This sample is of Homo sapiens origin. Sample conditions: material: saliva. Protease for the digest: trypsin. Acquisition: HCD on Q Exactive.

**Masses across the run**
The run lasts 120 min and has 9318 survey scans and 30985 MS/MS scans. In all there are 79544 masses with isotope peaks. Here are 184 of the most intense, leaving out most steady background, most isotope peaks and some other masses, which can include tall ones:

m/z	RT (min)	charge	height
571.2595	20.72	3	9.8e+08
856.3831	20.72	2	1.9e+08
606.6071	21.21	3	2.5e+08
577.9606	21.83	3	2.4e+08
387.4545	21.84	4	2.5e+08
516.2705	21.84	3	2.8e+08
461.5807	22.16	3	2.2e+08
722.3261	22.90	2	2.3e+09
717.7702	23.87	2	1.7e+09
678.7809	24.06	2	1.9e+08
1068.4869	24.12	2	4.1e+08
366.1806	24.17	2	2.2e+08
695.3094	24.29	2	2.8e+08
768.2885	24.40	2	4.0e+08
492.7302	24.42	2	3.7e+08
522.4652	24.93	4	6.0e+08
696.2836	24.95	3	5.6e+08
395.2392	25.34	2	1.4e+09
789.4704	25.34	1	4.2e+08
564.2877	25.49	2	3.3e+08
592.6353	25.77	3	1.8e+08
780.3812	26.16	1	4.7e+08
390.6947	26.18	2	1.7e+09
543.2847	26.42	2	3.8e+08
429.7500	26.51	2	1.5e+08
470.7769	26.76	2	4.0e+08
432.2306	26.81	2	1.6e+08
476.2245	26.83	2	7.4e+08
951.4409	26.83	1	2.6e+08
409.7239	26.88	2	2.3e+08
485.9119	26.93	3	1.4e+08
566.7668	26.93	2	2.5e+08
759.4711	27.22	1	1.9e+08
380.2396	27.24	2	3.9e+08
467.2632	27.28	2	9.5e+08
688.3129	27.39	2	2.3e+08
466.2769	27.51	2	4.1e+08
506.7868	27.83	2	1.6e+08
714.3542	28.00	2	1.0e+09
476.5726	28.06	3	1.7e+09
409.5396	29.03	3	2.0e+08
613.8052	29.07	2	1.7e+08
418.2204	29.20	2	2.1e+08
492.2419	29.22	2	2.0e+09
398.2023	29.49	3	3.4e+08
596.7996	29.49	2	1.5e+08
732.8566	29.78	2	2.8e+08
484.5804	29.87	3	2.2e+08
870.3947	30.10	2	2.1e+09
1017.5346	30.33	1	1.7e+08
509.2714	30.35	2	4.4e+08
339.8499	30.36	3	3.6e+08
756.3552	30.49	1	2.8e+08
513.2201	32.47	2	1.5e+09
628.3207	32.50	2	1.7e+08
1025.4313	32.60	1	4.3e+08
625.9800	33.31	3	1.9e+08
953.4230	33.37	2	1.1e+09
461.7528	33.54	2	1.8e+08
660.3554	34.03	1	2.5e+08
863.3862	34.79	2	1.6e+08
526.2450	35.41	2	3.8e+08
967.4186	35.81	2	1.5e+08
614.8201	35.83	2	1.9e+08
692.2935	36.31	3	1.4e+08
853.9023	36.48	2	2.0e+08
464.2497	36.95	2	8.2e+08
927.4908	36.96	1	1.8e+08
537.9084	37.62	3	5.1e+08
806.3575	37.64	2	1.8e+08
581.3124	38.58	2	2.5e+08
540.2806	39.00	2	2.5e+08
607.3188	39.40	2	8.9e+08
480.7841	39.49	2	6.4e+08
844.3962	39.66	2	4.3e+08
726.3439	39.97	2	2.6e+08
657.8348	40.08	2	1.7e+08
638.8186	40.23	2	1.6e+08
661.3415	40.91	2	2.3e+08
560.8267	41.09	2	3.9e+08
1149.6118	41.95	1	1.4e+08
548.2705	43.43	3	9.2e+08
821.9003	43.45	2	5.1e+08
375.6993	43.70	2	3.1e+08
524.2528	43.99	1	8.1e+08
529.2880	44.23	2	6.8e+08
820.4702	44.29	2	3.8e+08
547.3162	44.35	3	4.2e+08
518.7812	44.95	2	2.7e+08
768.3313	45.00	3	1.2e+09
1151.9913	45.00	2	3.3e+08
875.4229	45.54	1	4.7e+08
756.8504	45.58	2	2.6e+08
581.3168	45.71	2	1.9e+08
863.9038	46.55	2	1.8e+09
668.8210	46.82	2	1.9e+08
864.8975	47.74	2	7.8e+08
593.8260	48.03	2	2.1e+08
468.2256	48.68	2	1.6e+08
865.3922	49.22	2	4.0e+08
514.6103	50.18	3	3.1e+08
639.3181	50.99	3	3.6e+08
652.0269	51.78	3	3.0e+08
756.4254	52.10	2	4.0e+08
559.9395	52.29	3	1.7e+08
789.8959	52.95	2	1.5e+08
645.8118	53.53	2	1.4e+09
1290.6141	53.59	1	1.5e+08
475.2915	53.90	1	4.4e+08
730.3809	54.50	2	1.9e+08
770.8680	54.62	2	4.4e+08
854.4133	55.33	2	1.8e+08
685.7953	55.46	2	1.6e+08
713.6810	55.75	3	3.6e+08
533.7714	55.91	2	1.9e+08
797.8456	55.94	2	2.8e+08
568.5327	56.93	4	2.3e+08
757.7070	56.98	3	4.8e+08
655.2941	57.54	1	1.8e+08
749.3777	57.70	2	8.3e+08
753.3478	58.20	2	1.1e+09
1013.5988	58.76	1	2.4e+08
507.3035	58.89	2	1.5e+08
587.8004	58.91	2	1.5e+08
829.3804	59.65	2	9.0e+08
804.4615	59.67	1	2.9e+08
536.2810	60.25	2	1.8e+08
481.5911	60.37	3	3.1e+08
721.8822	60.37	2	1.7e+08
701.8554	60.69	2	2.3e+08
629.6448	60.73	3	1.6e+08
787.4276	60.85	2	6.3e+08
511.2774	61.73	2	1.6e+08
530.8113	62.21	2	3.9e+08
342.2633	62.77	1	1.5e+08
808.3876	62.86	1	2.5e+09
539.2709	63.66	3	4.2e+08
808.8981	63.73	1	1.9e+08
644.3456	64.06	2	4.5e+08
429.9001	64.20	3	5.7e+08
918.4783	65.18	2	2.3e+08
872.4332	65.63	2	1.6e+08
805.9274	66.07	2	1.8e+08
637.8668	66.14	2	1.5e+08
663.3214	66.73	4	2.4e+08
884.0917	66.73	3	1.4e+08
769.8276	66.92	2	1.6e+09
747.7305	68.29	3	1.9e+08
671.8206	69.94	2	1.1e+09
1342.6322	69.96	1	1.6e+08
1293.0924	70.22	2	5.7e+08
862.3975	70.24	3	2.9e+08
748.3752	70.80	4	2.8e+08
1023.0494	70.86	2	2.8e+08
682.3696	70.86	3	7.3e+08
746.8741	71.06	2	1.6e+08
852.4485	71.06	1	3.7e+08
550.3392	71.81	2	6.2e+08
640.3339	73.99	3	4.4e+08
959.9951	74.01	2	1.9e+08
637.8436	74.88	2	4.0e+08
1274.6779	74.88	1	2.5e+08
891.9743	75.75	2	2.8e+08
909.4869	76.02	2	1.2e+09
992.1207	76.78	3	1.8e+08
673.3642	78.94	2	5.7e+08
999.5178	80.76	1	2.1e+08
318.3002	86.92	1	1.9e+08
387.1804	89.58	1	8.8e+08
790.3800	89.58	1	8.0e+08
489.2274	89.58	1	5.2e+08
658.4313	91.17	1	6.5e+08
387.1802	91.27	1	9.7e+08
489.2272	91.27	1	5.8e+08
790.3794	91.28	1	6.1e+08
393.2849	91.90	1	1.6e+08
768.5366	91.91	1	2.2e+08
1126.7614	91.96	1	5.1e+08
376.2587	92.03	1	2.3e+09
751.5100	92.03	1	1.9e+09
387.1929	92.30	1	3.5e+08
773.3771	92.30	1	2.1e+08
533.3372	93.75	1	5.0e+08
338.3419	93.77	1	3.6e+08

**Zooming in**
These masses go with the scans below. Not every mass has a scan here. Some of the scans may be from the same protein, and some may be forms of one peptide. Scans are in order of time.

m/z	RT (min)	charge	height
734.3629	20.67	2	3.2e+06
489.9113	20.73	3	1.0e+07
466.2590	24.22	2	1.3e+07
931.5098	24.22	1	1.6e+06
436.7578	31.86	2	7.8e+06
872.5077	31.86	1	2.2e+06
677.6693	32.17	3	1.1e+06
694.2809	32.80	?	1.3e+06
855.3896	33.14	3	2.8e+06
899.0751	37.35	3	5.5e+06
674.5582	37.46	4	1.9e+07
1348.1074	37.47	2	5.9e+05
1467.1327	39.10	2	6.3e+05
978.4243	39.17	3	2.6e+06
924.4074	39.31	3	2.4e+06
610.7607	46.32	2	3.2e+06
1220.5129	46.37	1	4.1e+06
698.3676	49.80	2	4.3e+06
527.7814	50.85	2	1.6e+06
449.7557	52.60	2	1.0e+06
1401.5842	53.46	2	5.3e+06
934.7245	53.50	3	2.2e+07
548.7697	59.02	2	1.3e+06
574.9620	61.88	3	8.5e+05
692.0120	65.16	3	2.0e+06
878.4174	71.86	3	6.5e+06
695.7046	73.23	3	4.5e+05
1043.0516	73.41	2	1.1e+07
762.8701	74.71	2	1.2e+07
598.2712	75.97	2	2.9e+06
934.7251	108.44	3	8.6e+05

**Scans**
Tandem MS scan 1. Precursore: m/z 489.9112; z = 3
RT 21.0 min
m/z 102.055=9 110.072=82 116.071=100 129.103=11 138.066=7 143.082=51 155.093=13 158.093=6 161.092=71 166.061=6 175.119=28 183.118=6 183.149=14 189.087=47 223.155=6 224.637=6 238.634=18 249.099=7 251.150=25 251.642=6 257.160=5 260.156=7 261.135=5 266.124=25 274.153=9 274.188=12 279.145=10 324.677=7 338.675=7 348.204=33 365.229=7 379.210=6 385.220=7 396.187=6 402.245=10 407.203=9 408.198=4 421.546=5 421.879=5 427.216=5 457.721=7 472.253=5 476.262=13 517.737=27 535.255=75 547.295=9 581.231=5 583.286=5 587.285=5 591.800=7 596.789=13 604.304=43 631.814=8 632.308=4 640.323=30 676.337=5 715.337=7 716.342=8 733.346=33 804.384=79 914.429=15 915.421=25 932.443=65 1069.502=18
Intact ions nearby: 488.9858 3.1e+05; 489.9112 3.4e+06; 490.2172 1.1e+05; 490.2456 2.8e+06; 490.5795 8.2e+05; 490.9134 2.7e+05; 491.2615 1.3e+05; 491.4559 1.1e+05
Proposed peptides:
- STPLHQAEDSQVR (confident)
Protein: Alpha-2-macroglobulin-like protein 1 (A2ML1, A8K2U0)
Annotation: 102.06 is imm E, 110.07 is imm H, 158.09 is y1-NH3, 161.09 is a2, 175.12 is y1, 189.09 is b2, 223.16 is int LH-CO, 251.15 is int LH, 257.16 is y2-NH3, 266.12 is int HQ, 274.19 is y2, 348.20 is int PLH, 379.21 is int LHQ, 385.22 is y3-NH3, 402.25 is y3, 427.22 is y11+++, 457.72 is y8-H2O++, 472.25 is y4-NH3, 476.26 is int PLHQ, 535.26 is y9++, 547.30 is int PLHQA, 583.29 is y10-NH3++, 591.80 is y10++, 604.30 is y5, 631.81 is y11-NH3++, 640.32 is y11++, 676.34 is int PLHQAE, 715.34 is y6-H2O, 733.35 is y6, 804.38 is y7, 914.43 is y8-H2O, 915.42 is y8-NH3, 932.44 is y8, 1069.50 is y9

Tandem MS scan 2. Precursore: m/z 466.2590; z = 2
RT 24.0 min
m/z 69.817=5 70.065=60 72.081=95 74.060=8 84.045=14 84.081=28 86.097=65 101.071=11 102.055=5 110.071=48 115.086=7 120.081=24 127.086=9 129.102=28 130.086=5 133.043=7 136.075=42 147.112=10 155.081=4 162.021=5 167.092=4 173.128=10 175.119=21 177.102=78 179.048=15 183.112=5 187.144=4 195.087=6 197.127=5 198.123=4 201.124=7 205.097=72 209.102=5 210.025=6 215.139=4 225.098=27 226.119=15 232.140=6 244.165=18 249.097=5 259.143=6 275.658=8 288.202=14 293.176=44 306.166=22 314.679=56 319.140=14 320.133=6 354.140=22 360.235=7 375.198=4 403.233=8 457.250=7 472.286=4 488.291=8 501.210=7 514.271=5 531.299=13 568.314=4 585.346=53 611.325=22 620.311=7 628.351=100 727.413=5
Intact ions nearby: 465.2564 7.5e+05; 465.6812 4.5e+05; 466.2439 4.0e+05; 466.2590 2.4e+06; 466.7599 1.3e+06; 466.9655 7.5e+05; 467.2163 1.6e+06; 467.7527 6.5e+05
Proposed peptides:
- GFVPQK[+43.0058]GR (fairly confident)
Protein: Alpha-2-macroglobulin-like protein 1 (A2ML1, A8K2U0)
Annotation: 70.07 is imm P, 72.08 is imm V, 84.05 is imm Q-NH3, 101.07 is imm Q, 120.08 is imm F, 175.12 is y1, 177.10 is a2, 197.13 is int VP, 198.12 is int PQ-CO, 205.10 is b2, 226.12 is int PQ, 232.14 is y2, 306.17 is y5-NH3++, 314.68 is y5++, 457.25 is precursor-H2O++, 514.27 is y4-NH3, 531.30 is y4, 611.33 is y5-NH3, 628.35 is y5, 727.41 is y6

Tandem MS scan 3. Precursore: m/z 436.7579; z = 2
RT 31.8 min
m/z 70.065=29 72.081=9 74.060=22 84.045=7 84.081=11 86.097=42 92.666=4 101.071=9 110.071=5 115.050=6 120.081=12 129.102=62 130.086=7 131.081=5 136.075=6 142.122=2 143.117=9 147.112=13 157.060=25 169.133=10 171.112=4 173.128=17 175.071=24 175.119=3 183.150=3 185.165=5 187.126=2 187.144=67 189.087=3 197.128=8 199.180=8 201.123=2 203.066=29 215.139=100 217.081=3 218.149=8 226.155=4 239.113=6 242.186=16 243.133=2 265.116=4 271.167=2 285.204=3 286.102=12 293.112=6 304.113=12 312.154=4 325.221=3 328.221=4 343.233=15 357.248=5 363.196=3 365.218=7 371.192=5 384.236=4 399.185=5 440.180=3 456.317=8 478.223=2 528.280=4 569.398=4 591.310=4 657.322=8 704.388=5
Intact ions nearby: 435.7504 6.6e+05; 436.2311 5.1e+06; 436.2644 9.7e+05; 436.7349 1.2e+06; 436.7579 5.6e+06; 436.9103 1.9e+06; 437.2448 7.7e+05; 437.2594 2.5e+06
Proposed peptides:
- SDTLIKPV (confident)
Protein: Alpha-2-macroglobulin-like protein 1 (A2ML1, A8K2U0)
Annotation: 70.07 is imm P, 72.08 is imm V, 74.06 is imm T, 84.08 is imm K-NH3, 86.10 is imm L/I, 175.07 is a2, 197.13 is y2-H2O, 203.07 is b2, 215.14 is y2, 285.20 is y5++, 286.10 is b3-H2O, 304.11 is b3, 325.22 is y3-H2O, 328.22 is int TLI, 343.23 is y3, 384.24 is y7-H2O++, 399.19 is b4-H2O, 456.32 is y4, 569.40 is y5

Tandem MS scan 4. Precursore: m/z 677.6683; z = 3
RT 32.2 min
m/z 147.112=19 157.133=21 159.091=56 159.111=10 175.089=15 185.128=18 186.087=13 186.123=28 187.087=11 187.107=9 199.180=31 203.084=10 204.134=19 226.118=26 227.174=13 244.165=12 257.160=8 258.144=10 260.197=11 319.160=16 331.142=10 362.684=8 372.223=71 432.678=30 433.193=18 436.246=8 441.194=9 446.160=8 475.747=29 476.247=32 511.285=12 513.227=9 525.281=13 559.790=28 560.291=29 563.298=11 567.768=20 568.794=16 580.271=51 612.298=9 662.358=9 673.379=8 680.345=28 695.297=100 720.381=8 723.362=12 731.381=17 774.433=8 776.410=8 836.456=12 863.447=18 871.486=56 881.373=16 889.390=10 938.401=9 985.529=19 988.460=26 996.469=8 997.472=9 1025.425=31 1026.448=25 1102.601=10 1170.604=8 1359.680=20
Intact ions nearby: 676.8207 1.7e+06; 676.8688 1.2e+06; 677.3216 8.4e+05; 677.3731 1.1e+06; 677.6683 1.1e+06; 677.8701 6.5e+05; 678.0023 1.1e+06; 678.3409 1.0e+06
Proposed peptides:
- ILDSNEPC[+57.0215]GGQK[+57.0215]GFVPQK (doubtful)
Protein: Alpha-2-macroglobulin-like protein 1 (A2ML1, A8K2U0), if the peptide is right
Annotation: 147.11 is y1, 199.18 is a2, 227.17 is b2, 257.16 is y2-H2O, 258.14 is y2-NH3, 372.22 is y3, 680.35 is y12++, 1025.43 is b10-H2O, 1102.60 is y10, 1359.68 is y12

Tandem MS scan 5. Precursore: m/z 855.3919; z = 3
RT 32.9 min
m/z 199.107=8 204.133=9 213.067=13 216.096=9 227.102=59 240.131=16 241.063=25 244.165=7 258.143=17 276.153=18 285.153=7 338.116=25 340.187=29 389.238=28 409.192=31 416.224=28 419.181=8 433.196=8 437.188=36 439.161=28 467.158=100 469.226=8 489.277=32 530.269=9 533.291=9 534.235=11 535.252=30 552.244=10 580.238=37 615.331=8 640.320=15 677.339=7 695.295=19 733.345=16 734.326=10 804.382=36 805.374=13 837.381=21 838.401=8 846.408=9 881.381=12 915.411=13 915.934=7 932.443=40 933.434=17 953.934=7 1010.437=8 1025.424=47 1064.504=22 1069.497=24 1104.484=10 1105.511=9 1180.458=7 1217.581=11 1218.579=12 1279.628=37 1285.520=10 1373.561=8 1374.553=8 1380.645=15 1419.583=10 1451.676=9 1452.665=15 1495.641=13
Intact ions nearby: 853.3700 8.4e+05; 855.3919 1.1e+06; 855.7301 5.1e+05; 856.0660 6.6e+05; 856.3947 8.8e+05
Relative to scan 1, this peptide measures about 1096.44 Da heavier. Shared peaks include that scan's y6, y7, y8, y9, y9++ and y11++. Shifted by that mass: that scan's b2 to 1285.52 (b14 here).
Proposed peptides:
- GAGGGHPEAFESSTPLHQAEDSQVR (confident)
Protein: Alpha-2-macroglobulin-like protein 1 (A2ML1, A8K2U0)
Annotation: 409.19 is a6, 419.18 is b6-H2O, 437.19 is b6, 489.28 is y4, 534.24 is b7, 535.25 is y9++, 640.32 is y11++, 733.35 is y6, 734.33 is b9, 804.38 is y7, 881.38 is b10, 915.41 is y8-NH3, 915.93 is y16++, 932.44 is y8, 1010.44 is b11, 1064.50 is y19++, 1069.50 is y9, 1218.58 is y23++, 1279.63 is y11, 1285.52 is b14

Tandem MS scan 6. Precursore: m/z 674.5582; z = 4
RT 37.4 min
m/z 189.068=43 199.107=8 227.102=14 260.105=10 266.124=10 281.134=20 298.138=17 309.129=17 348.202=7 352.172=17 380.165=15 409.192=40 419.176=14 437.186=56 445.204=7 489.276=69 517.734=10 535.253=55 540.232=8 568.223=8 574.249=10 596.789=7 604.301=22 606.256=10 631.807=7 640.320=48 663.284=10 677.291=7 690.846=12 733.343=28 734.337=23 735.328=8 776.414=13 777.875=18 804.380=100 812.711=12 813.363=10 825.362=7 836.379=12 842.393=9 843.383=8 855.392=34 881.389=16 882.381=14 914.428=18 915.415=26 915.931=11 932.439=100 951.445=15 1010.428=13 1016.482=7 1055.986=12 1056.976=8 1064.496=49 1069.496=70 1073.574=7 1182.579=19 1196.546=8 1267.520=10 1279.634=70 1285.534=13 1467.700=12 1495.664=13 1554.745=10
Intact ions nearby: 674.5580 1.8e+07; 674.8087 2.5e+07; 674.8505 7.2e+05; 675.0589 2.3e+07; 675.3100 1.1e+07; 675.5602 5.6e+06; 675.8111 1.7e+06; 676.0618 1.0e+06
Relative to scan 5, the neutral mass is about 131.05 Da heavier. Shared peaks include that scan's y7, y8, y9, y9++, y11, y11++, y16++ and y19++. Moved by the same mass: scan 5's b6 to 568.22 (b7 here).
Proposed peptides:
- MGAGGGHPEAFESSTPLHQAEDSQVR (confident)
Protein: Alpha-2-macroglobulin-like protein 1 (A2ML1, A8K2U0)
Annotation: 189.07 is b2, 199.11 is int TP, 227.10 is int PE, 260.11 is b3, 266.12 is int HQ, 298.14 is int PEA, 309.13 is int GGGH, 348.20 is int PLH, 445.20 is int PEAF, 489.28 is y4, 535.25 is y9++, 540.23 is a7, 568.22 is b7, 574.25 is int PEAFE, 604.30 is y5, 631.81 is y11-NH3++, 640.32 is y11++, 690.85 is y12++, 733.34 is y6, 777.88 is y14++, 804.38 is y7, 812.71 is y23+++, 836.38 is y24+++, 842.39 is y15++, 855.39 is y25+++, 882.38 is b18++, 914.43 is y8-H2O, 915.42 is y8-NH3, 915.93 is y16++, 932.44 is y8, 951.45 is y17++, 1055.99 is y19-NH3++, 1064.50 is y19++, 1069.50 is y9, 1182.58 is y10, 1279.63 is y11, 1467.70 is y13, 1554.75 is y14

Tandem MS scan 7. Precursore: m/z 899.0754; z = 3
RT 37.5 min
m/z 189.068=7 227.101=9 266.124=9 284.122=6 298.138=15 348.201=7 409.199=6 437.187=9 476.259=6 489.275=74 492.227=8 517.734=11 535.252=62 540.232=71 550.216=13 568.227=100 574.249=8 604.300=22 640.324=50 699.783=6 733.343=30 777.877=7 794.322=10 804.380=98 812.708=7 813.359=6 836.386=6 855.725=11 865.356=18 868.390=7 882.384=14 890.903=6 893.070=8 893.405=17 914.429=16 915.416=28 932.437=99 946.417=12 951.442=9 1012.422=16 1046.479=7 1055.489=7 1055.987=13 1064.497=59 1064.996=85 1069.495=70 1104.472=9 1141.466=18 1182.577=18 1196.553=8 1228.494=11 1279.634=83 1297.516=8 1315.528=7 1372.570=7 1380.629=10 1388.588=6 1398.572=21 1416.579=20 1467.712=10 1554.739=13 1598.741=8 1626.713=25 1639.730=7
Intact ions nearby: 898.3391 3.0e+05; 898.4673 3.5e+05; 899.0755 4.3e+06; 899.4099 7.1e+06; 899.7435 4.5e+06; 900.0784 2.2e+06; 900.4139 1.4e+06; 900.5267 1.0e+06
Same neutral mass as scan 6, in a different charge state and at about the same time. Shared peaks include that scan's y11++, y13, y14, y14++, y17++, y19++, y23+++ and y24+++.
Proposed peptides:
- MGAGGGHPEAFESSTPLHQAEDSQVR (confident)
Protein: Alpha-2-macroglobulin-like protein 1 (A2ML1, A8K2U0)
Annotation: 189.07 is b2, 227.10 is int PE, 266.12 is int HQ, 298.14 is int PEA, 348.20 is int PLH, 476.26 is int PLHQ, 489.28 is y4, 535.25 is y9++, 540.23 is a7, 550.22 is b7-H2O, 568.23 is b7, 574.25 is int PEAFE, 604.30 is y5, 640.32 is y11++, 699.78 is b15-H2O++, 733.34 is y6, 777.88 is y14++, 794.32 is b9, 804.38 is y7, 812.71 is y23+++, 836.39 is y24+++, 865.36 is b10, 882.38 is b18++, 893.07 is precursor-H2O+++, 893.41 is precursor-NH3+++, 914.43 is y8-H2O, 915.42 is y8-NH3, 932.44 is y8, 946.42 is b19++, 951.44 is y17++, 1012.42 is b11, 1055.49 is y19-H2O++, 1055.99 is y19-NH3++, 1064.50 is y19++, 1065.00 is y19++ isotope, 1069.50 is y9, 1141.47 is b12, 1182.58 is y10, 1228.49 is b13, 1279.63 is y11, 1297.52 is b14-H2O, 1315.53 is b14, 1388.59 is a15, 1398.57 is b15-H2O, 1416.58 is b15, 1467.71 is y13, 1554.74 is y14, 1626.71 is b17

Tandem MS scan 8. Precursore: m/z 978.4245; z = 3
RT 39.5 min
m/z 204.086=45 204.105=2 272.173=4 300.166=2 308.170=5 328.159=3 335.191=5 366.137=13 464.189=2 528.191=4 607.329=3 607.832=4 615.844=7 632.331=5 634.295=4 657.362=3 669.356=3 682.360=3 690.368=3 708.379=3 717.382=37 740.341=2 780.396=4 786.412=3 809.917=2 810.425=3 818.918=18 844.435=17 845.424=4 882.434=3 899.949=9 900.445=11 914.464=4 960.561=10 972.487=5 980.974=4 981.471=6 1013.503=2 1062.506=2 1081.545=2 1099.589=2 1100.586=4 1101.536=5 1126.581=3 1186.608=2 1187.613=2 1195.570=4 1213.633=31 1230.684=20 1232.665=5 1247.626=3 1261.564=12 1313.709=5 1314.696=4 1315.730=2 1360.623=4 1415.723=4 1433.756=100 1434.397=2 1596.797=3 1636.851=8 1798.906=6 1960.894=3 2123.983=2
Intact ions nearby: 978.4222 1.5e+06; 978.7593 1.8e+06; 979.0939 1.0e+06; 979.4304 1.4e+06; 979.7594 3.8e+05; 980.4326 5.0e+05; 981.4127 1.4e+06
Proposed peptides:
- LGHIN[+1702.5813]FTISTK (fairly confident)
Protein: Alpha-2-macroglobulin-like protein 1 (A2ML1, A8K2U0)
Annotation: 204.09 is ox HexNAc, 308.17 is b3, 335.19 is y3, 366.14 is ox HexHexNAc, 528.19 is ox Hex2HexNAc, 615.84 is Y0++, 682.36 is b6, 717.38 is Y1++, 810.43 is y7, 818.92 is Y2++, 899.95 is Y3++, 900.45 is Y3++ isotope, 980.97 is Y4++, 981.47 is Y4++ isotope, 1099.59 is y10-H2O, 1100.59 is y10-NH3, 1230.68 is Y0, 1433.76 is Y1, 1636.85 is Y2, 1798.91 is Y3

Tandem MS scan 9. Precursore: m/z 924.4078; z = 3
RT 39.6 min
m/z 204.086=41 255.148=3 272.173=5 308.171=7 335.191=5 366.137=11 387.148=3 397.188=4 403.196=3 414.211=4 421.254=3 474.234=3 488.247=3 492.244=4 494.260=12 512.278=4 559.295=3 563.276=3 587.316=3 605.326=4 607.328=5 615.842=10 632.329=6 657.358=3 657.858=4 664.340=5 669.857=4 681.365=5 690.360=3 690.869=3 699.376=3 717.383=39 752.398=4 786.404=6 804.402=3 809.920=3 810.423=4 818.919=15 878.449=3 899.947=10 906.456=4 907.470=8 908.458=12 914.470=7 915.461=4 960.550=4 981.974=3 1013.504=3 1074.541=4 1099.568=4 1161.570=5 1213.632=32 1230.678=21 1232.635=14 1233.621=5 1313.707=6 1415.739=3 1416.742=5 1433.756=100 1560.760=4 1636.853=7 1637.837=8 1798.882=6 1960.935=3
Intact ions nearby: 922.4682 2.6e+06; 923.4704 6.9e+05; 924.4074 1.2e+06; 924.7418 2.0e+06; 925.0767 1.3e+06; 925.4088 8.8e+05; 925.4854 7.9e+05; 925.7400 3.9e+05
Proposed peptides:
- LGHIN[+1540.5285]FTISTK (fairly confident)
Protein: Alpha-2-macroglobulin-like protein 1 (A2ML1, A8K2U0)
Annotation: 204.09 is ox HexNAc, 308.17 is b3, 335.19 is y3, 366.14 is ox HexHexNAc, 421.25 is b4, 559.30 is y10++, 615.84 is Y0++, 717.38 is Y1++, 810.42 is y7, 818.92 is Y2++, 899.95 is Y3++, 1099.57 is y10-H2O, 1230.68 is Y0, 1433.76 is Y1, 1636.85 is Y2, 1798.88 is Y3, 1960.94 is Y4

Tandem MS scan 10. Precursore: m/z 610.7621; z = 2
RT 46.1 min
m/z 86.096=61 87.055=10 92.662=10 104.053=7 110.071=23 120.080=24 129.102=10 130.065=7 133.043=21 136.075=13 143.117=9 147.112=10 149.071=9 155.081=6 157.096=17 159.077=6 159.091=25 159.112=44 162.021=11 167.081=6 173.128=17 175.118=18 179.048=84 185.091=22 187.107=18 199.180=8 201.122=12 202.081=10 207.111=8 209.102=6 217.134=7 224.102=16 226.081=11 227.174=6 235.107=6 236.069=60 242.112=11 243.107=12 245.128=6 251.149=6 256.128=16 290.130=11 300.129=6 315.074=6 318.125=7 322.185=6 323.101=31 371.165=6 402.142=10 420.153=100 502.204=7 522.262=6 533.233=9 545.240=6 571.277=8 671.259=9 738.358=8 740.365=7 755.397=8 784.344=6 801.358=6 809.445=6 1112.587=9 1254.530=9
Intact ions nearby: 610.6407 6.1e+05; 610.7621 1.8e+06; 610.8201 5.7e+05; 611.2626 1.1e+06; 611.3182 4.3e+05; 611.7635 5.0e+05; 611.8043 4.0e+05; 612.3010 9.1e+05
Proposed peptides:
- WMAGNQLPSGC[+57.0215] (confident)
Protein: Alpha-2-macroglobulin-like protein 1 (A2ML1, A8K2U0)
Annotation: 86.10 is imm L/I, 87.06 is imm N, 104.05 is imm M, 133.04 is imm C(cam), 157.10 is int PS-CO, 159.09 is imm W, 167.08 is int PS-H2O, 179.05 is y1, 185.09 is int PS, 224.10 is int PSG-H2O, 236.07 is y2, 242.11 is int PSG, 243.11 is int NQ, 290.13 is a2, 300.13 is int GNQ, 318.13 is b2, 323.10 is y3, 371.17 is int AGNQ, 402.14 is y4-H2O, 420.15 is y4, 533.23 is y5, 671.26 is b6-NH3, 784.34 is b7-NH3

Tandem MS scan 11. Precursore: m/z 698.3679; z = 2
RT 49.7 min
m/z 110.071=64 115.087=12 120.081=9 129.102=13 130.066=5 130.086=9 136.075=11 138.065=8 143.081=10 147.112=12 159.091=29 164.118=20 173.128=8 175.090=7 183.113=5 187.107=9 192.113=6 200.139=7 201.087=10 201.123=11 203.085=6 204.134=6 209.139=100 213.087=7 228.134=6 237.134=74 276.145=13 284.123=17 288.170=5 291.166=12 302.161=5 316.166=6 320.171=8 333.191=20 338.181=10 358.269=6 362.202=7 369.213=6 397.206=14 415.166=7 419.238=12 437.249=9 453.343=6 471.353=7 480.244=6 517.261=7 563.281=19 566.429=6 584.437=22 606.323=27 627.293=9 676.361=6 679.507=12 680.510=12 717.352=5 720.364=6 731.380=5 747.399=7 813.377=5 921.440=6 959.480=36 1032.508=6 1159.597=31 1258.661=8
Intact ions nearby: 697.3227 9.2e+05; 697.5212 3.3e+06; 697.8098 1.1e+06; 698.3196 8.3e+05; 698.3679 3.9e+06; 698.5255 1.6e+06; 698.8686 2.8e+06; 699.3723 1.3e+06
Proposed peptides:
- HVTVPDAITEWK (confident)
Protein: Alpha-2-macroglobulin-like protein 1 (A2ML1, A8K2U0)
Annotation: 110.07 is imm H, 129.10 is y1-H2O, 130.09 is y1-NH3, 147.11 is y1, 159.09 is imm W, 173.13 is int VT-CO, 183.11 is int VT-H2O, 201.12 is int VT, 209.14 is a2, 213.09 is int PD, 237.13 is b2, 284.12 is int PDA, 316.17 is y2-NH3, 320.17 is b3-H2O, 333.19 is y2, 338.18 is b3, 397.21 is int PDAI, 419.24 is b4-H2O, 437.25 is b4, 480.24 is y8++, 563.28 is y4, 627.29 is int PDAITE, 676.36 is y5, 720.36 is b7, 747.40 is y6, 959.48 is y8, 1159.60 is y10, 1258.66 is y11

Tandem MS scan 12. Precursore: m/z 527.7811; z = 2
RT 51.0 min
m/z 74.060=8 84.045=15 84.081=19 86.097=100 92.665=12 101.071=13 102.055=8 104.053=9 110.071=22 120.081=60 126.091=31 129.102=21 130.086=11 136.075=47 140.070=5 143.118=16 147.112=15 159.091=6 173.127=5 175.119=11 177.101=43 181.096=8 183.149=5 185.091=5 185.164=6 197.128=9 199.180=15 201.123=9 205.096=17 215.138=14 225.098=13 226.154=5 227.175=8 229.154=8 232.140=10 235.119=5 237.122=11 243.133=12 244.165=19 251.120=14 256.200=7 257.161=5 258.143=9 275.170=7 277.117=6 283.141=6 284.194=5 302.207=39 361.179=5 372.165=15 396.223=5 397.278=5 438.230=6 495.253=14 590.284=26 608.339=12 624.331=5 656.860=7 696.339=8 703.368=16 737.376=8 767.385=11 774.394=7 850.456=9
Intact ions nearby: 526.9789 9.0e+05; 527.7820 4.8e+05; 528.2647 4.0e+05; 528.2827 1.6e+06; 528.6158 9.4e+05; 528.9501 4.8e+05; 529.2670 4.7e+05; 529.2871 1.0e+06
Proposed peptides:
- GFLEIGYQK (confident)
Protein: Alpha-2-macroglobulin-like protein 1 (A2ML1, A8K2U0)
Annotation: 84.05 is imm E-H2O, 84.08 is imm K-NH3, 86.10 is imm L/I, 101.07 is imm Q, 102.06 is imm E, 120.08 is imm F, 129.10 is y1-H2O, 130.09 is y1-NH3, 136.08 is imm Y, 147.11 is y1, 177.10 is a2, 205.10 is b2, 257.16 is y2-H2O, 258.14 is y2-NH3, 275.17 is y2, 438.23 is y3, 495.25 is y4, 608.34 is y5, 737.38 is y6, 850.46 is y7

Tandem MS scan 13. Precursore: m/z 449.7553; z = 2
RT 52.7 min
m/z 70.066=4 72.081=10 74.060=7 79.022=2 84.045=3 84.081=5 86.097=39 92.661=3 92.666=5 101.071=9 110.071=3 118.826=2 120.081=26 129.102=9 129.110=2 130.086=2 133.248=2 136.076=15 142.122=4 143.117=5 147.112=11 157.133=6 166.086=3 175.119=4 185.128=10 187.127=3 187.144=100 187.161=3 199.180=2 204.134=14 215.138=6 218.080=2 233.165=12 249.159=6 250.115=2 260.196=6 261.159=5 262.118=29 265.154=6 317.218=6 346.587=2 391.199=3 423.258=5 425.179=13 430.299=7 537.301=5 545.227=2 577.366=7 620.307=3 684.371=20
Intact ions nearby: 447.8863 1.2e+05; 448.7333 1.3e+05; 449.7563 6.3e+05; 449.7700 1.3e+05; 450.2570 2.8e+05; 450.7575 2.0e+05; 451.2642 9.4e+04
Proposed peptides:
- TIFNYLK (leaning)
Protein: Alpha-2-macroglobulin-like protein 1 (A2ML1, A8K2U0) (or a close relative), if the peptide is right
Annotation: 74.06 is a1, 84.08 is imm K-NH3, 86.10 is imm L/I, 120.08 is imm F, 129.10 is y1-H2O, 130.09 is y1-NH3, 136.08 is imm Y, 147.11 is y1, 187.14 is a2, 215.14 is b2, 233.17 is int IF-CO, 260.20 is y2, 261.16 is int IF, 262.12 is int FN, 391.20 is int NYL, 423.26 is y3, 425.18 is int FNY, 537.30 is y4, 684.37 is y5

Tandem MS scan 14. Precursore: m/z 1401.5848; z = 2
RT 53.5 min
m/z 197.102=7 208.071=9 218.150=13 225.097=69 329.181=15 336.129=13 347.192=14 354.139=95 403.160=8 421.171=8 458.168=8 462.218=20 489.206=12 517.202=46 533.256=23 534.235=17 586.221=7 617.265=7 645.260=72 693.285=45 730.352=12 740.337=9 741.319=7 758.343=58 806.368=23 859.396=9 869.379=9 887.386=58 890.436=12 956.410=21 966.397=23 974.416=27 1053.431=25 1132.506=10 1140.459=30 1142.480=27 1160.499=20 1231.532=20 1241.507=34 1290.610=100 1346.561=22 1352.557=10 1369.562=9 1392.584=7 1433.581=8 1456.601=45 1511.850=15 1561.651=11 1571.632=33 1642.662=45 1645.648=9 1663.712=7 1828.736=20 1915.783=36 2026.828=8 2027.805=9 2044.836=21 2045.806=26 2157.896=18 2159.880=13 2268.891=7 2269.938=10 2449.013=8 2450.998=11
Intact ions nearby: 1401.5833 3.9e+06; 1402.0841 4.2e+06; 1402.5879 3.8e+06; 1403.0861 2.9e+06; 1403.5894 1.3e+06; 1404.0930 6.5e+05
Proposed peptides: none found

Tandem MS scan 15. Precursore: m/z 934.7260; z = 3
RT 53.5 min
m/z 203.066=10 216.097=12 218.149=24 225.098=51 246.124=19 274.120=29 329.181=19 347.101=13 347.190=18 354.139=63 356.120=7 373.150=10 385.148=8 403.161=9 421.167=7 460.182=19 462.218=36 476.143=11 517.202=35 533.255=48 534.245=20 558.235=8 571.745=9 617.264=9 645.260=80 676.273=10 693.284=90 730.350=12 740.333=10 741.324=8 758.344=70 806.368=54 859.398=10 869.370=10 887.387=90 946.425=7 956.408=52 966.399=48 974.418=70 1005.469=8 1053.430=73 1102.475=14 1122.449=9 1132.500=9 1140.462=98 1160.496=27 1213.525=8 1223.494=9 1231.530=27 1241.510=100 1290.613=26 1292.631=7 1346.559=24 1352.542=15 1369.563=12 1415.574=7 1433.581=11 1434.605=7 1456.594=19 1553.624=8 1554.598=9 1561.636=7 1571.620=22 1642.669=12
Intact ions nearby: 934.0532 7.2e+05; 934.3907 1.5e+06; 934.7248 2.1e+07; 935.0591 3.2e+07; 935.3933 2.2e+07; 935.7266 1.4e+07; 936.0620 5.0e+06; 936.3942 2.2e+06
Proposed peptides: unidentified

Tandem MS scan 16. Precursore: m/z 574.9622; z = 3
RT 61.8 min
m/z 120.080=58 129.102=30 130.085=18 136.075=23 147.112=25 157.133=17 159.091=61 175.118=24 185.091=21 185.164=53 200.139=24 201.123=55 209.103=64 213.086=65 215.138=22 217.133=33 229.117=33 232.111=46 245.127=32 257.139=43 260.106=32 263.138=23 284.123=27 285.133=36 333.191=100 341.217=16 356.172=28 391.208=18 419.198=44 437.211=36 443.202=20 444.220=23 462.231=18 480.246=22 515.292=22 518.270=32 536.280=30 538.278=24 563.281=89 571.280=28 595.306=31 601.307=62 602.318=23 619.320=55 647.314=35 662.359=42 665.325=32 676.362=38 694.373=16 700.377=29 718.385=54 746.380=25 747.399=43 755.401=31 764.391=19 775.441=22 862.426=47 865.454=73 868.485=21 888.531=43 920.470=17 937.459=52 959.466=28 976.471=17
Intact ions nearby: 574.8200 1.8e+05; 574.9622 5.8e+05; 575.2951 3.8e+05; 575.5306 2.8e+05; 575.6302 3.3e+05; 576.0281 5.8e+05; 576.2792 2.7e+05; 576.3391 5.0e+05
Against scan 11, the neutral mass is about 327.14 Da heavier. Recurring here: scan 11's y1, y2, y4, y5, y6 and y8++. Shifted by that mass: scan 11's b3 to 665.33 (b6 here), b4 to 764.39 (b7 here).
Proposed peptides:
- EAVHVT[+27.9949]VPDAITEWK (fairly confident)
Protein: Alpha-2-macroglobulin-like protein 1 (A2ML1, A8K2U0)
Annotation: 129.10 is y1-H2O, 130.09 is y1-NH3, 147.11 is y1, 159.09 is imm W, 284.12 is int PDA, 333.19 is y2, 419.20 is b4-H2O, 437.21 is b4, 444.22 is y3-H2O, 462.23 is y3, 480.25 is y8++, 518.27 is b5-H2O, 536.28 is b5, 563.28 is y4, 647.31 is b6-H2O, 665.33 is b6, 676.36 is y5, 746.38 is b7-H2O, 747.40 is y6, 764.39 is b7, 862.43 is y7, 976.47 is b9

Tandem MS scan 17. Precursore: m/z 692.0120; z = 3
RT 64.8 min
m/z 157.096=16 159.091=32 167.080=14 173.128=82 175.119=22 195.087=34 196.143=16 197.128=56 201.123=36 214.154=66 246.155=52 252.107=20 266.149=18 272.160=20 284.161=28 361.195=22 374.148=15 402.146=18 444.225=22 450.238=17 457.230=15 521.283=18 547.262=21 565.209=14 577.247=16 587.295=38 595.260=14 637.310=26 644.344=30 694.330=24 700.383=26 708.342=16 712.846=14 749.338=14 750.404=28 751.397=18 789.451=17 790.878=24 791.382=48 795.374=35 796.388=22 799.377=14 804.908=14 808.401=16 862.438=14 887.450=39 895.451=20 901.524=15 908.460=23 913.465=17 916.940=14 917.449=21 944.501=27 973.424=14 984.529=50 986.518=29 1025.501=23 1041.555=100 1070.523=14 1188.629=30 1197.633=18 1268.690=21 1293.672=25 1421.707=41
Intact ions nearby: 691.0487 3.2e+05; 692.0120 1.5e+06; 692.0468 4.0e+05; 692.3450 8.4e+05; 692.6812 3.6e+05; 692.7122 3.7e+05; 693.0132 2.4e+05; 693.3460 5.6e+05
Proposed peptides:
- QLPSGC[+57.0215]YANVGNLLHTAMK (fairly confident)
Protein: Alpha-2-macroglobulin-like protein 1 (A2ML1, A8K2U0)
Annotation: 214.15 is a2, 450.24 is y4, 587.30 is y5, 700.38 is y6, 796.39 is y14++, 916.94 is y17++, 917.45 is y17++ isotope, 973.42 is b9-H2O, 984.53 is y9, 1197.63 is y11, 1268.69 is y12

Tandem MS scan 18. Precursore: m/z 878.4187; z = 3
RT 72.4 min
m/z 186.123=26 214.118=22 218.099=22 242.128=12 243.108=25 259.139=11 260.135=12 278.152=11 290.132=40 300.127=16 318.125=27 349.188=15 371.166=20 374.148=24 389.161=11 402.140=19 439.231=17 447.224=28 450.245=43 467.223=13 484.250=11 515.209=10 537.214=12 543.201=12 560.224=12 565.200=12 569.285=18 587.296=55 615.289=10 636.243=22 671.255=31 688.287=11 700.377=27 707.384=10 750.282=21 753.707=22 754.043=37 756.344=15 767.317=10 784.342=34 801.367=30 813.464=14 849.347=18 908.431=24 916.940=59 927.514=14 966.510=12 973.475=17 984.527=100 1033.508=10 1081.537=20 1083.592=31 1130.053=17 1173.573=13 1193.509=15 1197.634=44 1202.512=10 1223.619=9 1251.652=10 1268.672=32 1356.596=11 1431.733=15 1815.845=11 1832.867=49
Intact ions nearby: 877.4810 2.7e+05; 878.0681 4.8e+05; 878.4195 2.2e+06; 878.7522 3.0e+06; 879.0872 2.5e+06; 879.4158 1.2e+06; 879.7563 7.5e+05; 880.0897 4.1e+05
Compared with scan 17, the neutral mass is about 559.22 Da heavier. Shared peaks include that scan's y5, y6, y9, y11, y12 and y17++.
Proposed peptides:
- WMAGNQLPSGC[+57.0215]YANVGNLLHTAMK (confident)
Protein: Alpha-2-macroglobulin-like protein 1 (A2ML1, A8K2U0)
Annotation: 186.12 is int NV-CO, 214.12 is int NV, 243.11 is int NQ, 278.15 is y2, 290.13 is a2, 300.13 is int GNQ, 318.13 is b2, 349.19 is y3, 371.17 is int AGNQ, 374.15 is int MAGN, 389.16 is b3, 402.14 is int PSGC[+57.0215], 484.25 is y9-NH3++, 543.20 is b5-NH3, 560.22 is b5, 565.20 is int PSGC[+57.0215]Y, 569.29 is y5-H2O, 587.30 is y5, 636.24 is int PSGC[+57.0215]YA, 671.26 is b6-NH3, 688.29 is b6, 700.38 is y6, 784.34 is b7-NH3, 801.37 is b7, 813.46 is y7, 908.43 is y17-NH3++, 916.94 is y17++, 927.51 is y8, 966.51 is y9-H2O, 973.48 is y18++, 984.53 is y9, 1083.59 is y10, 1197.63 is y11, 1202.51 is b11, 1251.65 is y12-NH3, 1268.67 is y12, 1431.73 is y13, 1815.85 is y17-NH3, 1832.87 is y17

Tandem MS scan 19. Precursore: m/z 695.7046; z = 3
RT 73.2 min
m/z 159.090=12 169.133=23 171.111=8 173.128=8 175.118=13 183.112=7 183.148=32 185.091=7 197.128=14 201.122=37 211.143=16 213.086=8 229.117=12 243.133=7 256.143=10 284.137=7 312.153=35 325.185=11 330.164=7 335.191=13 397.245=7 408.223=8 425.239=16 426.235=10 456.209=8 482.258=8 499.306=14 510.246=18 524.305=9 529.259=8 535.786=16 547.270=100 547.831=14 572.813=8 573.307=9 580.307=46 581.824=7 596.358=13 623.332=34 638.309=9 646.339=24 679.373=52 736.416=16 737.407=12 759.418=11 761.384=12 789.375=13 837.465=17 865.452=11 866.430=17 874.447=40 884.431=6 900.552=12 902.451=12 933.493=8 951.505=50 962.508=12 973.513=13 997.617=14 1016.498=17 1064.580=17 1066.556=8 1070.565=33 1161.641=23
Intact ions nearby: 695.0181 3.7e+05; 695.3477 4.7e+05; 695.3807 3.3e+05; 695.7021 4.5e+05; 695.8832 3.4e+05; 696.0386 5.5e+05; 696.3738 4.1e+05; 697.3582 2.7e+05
Proposed peptides:
- VASESVSLELPVDIVPDSTK (fairly confident)
Protein: Alpha-2-macroglobulin-like protein 1 (A2ML1, A8K2U0)
Annotation: 171.11 is b2, 312.15 is int PVD, 330.16 is int SLE, 335.19 is y3, 425.24 is int LPVD, 456.21 is b5-H2O, 524.31 is int PVDIV, 529.26 is y5-H2O, 535.79 is y10++, 547.27 is y5, 646.34 is y6, 759.42 is y7, 874.45 is y8, 884.43 is b9-H2O, 973.51 is y9, 1070.57 is y10
Looks chimeric with: EVPLNTIIFMGR (2+), giving 175.12 is y1, 229.12 is b2, 510.25 is y4, 623.33 is y5, 736.42 is y6, 837.47 is y7, 951.51 is y8, 1064.58 is y9, 1161.64 is y10

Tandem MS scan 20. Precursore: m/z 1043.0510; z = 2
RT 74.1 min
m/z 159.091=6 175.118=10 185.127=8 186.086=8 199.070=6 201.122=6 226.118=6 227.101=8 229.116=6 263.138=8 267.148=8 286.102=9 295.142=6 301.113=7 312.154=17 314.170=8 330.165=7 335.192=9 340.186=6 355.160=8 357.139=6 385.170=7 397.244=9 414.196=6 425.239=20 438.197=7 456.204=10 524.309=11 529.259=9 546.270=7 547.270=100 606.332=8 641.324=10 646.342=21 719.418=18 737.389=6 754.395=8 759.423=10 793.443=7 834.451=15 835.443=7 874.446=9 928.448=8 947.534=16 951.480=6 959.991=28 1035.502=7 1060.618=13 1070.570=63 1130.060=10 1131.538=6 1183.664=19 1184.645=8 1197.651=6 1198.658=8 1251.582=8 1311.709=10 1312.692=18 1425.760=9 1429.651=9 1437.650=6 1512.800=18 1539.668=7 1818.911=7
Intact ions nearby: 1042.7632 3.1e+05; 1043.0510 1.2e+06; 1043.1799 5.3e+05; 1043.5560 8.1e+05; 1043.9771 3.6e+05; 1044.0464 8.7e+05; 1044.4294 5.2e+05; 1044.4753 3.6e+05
Same neutral mass as scan 19, at another charge. Recurring here: scan 19's y3, y5, y6, y7, y8 and y10.
Proposed peptides:
- VASESVSLELPVDIVPDSTK (confident)
Protein: Alpha-2-macroglobulin-like protein 1 (A2ML1, A8K2U0)
Annotation: 312.15 is int PVD, 330.17 is int SLE, 335.19 is y3, 340.19 is int ELP, 425.24 is int LPVD, 456.20 is b5-H2O, 524.31 is int PVDIV, 529.26 is y5-H2O, 547.27 is y5, 646.34 is y6, 759.42 is y7, 874.45 is y8, 1070.57 is y10, 1183.66 is y11, 1312.69 is y12, 1425.76 is y13, 1512.80 is y14

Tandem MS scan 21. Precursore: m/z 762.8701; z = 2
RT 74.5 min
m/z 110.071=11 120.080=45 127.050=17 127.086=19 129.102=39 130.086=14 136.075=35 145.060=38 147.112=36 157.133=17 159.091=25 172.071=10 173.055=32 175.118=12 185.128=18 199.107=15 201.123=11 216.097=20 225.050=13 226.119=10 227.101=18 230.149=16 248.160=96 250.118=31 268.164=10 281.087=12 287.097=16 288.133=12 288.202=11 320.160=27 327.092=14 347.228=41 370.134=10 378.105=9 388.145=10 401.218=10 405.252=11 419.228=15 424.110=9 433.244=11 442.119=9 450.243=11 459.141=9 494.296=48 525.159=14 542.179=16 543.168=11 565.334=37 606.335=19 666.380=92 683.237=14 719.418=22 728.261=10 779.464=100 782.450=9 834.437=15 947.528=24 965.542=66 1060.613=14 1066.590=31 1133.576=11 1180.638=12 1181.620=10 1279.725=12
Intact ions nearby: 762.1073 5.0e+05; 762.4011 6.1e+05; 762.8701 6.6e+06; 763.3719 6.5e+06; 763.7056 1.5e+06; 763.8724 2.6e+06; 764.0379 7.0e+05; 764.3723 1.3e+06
Proposed peptides:
- DGN[+0.9840]GNTWLTAFVTK (tentative)
- DGNGN[+0.9840]TWLTAFVTK (doubtful)
Positional isomers that this scan does not fully resolve.
Protein: Alpha-2-macroglobulin-like protein 1 (A2ML1, A8K2U0)
Annotation, assuming the first: 120.08 is imm F, 129.10 is y1-H2O, 130.09 is y1-NH3, 145.06 is a2, 147.11 is y1, 159.09 is imm W, 172.07 is int GN, 173.06 is b2, 201.12 is int VT, 216.10 is int NT, 230.15 is y2-H2O, 248.16 is y2, 287.10 is int N[+0.9840]GN, 288.13 is int TW, 320.16 is int TAF, 327.09 is b4-H2O, 347.23 is y3, 388.15 is int N[+0.9840]GNT, 401.22 is int TWL, 419.23 is int TAFV, 433.24 is int LTAF, 442.12 is b5-NH3, 459.14 is b5, 494.30 is y4, 542.18 is b6-H2O, 543.17 is b6-NH3, 565.33 is y5, 666.38 is y6, 728.26 is b7-H2O, 779.46 is y7, 947.53 is y8-H2O, 965.54 is y8, 1066.59 is y9, 1180.64 is y10

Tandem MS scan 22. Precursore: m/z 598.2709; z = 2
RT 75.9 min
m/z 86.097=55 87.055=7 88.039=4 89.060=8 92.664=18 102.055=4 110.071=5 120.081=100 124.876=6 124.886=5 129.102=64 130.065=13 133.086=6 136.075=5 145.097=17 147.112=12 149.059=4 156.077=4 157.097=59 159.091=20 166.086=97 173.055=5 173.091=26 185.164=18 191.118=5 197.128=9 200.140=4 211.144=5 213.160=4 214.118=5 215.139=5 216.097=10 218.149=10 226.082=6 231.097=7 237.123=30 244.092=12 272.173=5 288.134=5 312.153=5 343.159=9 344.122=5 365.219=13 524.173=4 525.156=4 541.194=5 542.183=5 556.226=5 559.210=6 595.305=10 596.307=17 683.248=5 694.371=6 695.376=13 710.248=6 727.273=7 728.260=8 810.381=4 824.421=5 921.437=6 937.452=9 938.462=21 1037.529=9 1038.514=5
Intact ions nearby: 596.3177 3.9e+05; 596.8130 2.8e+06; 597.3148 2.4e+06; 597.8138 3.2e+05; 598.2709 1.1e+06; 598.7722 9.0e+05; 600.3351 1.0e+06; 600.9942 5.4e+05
Proposed peptides:
- DGNGNTWLTAF (confident)
Protein: Alpha-2-macroglobulin-like protein 1 (A2ML1, A8K2U0)
Annotation: 86.10 is imm L/I, 87.06 is imm N, 88.04 is a1, 120.08 is imm F, 159.09 is imm W, 166.09 is y1, 173.06 is b2, 237.12 is y2, 344.12 is b4, 541.19 is b6-H2O, 542.18 is b6-NH3, 559.21 is b6, 727.27 is b7-H2O, 728.26 is b7-NH3

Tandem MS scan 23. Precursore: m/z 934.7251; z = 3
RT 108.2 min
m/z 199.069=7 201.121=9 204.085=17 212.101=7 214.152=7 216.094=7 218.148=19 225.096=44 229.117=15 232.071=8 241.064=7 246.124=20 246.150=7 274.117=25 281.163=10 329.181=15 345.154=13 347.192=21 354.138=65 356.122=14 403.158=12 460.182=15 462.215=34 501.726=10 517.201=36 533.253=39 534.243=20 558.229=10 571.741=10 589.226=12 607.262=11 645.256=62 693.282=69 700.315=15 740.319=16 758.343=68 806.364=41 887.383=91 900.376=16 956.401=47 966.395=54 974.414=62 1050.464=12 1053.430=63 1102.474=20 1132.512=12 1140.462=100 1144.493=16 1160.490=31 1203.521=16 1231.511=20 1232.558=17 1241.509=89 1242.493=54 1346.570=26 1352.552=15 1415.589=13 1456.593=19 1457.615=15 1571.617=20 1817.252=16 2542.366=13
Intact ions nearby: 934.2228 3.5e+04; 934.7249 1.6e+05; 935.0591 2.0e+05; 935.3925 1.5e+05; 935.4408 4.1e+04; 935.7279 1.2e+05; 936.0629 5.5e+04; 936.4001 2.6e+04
Proposed peptides: unknown

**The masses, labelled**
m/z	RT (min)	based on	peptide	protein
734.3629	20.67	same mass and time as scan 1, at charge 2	STPLHQAEDSQVR	A2ML1
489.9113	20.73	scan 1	STPLHQAEDSQVR	A2ML1
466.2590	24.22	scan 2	GFVPQK[+43.0058]GR	A2ML1
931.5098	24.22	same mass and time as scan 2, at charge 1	GFVPQK[+43.0058]GR	A2ML1
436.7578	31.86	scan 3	SDTLIKPV	A2ML1
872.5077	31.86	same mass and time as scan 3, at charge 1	SDTLIKPV	A2ML1
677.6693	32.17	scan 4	ILDSNEPC[+57.0215]GGQK[+57.0215]GFVPQK (only a guess)	A2ML1, if the peptide is right
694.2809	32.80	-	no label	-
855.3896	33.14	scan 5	GAGGGHPEAFESSTPLHQAEDSQVR	A2ML1
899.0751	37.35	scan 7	MGAGGGHPEAFESSTPLHQAEDSQVR	A2ML1
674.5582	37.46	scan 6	MGAGGGHPEAFESSTPLHQAEDSQVR	A2ML1
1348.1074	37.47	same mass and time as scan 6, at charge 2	MGAGGGHPEAFESSTPLHQAEDSQVR	A2ML1
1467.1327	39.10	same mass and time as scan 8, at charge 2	LGHIN[+1702.5813]FTISTK	A2ML1
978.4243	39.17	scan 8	LGHIN[+1702.5813]FTISTK	A2ML1
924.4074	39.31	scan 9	LGHIN[+1540.5285]FTISTK	A2ML1
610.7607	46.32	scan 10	WMAGNQLPSGC[+57.0215]	A2ML1
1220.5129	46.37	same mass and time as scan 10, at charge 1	WMAGNQLPSGC[+57.0215]	A2ML1
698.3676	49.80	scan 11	HVTVPDAITEWK	A2ML1
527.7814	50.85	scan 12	GFLEIGYQK	A2ML1
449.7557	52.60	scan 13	TIFNYLK (uncertain)	A2ML1 (or a close relative), if the peptide is right
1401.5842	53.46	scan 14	no label	-
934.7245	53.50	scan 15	no label	-
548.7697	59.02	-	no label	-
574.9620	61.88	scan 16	EAVHVT[+27.9949]VPDAITEWK	A2ML1
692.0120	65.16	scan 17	QLPSGC[+57.0215]YANVGNLLHTAMK	A2ML1
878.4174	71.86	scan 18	WMAGNQLPSGC[+57.0215]YANVGNLLHTAMK	A2ML1
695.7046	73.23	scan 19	VASESVSLELPVDIVPDSTK	A2ML1
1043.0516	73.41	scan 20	VASESVSLELPVDIVPDSTK	A2ML1
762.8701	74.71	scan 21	DGN[+0.9840]GNTWLTAFVTK (site uncertain)	A2ML1
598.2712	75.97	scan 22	DGNGNTWLTAF	A2ML1
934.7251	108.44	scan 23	no label	-

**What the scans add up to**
- Scans 1, 2, 3, 5, 6, 7, 8, 9, 10, 11, 12, 16, 17, 18, 19, 20, 21 and 22: 15 peptides of Alpha-2-macroglobulin-like protein 1 (A2ML1, A8K2U0). These scans cover residues 705-730, 750-764, 863-873, 886-901, 924-943, 1004-1012, 1030-1043 and 1065-1088 of its 1454 residues. Scans 4 and 13 may belong here too.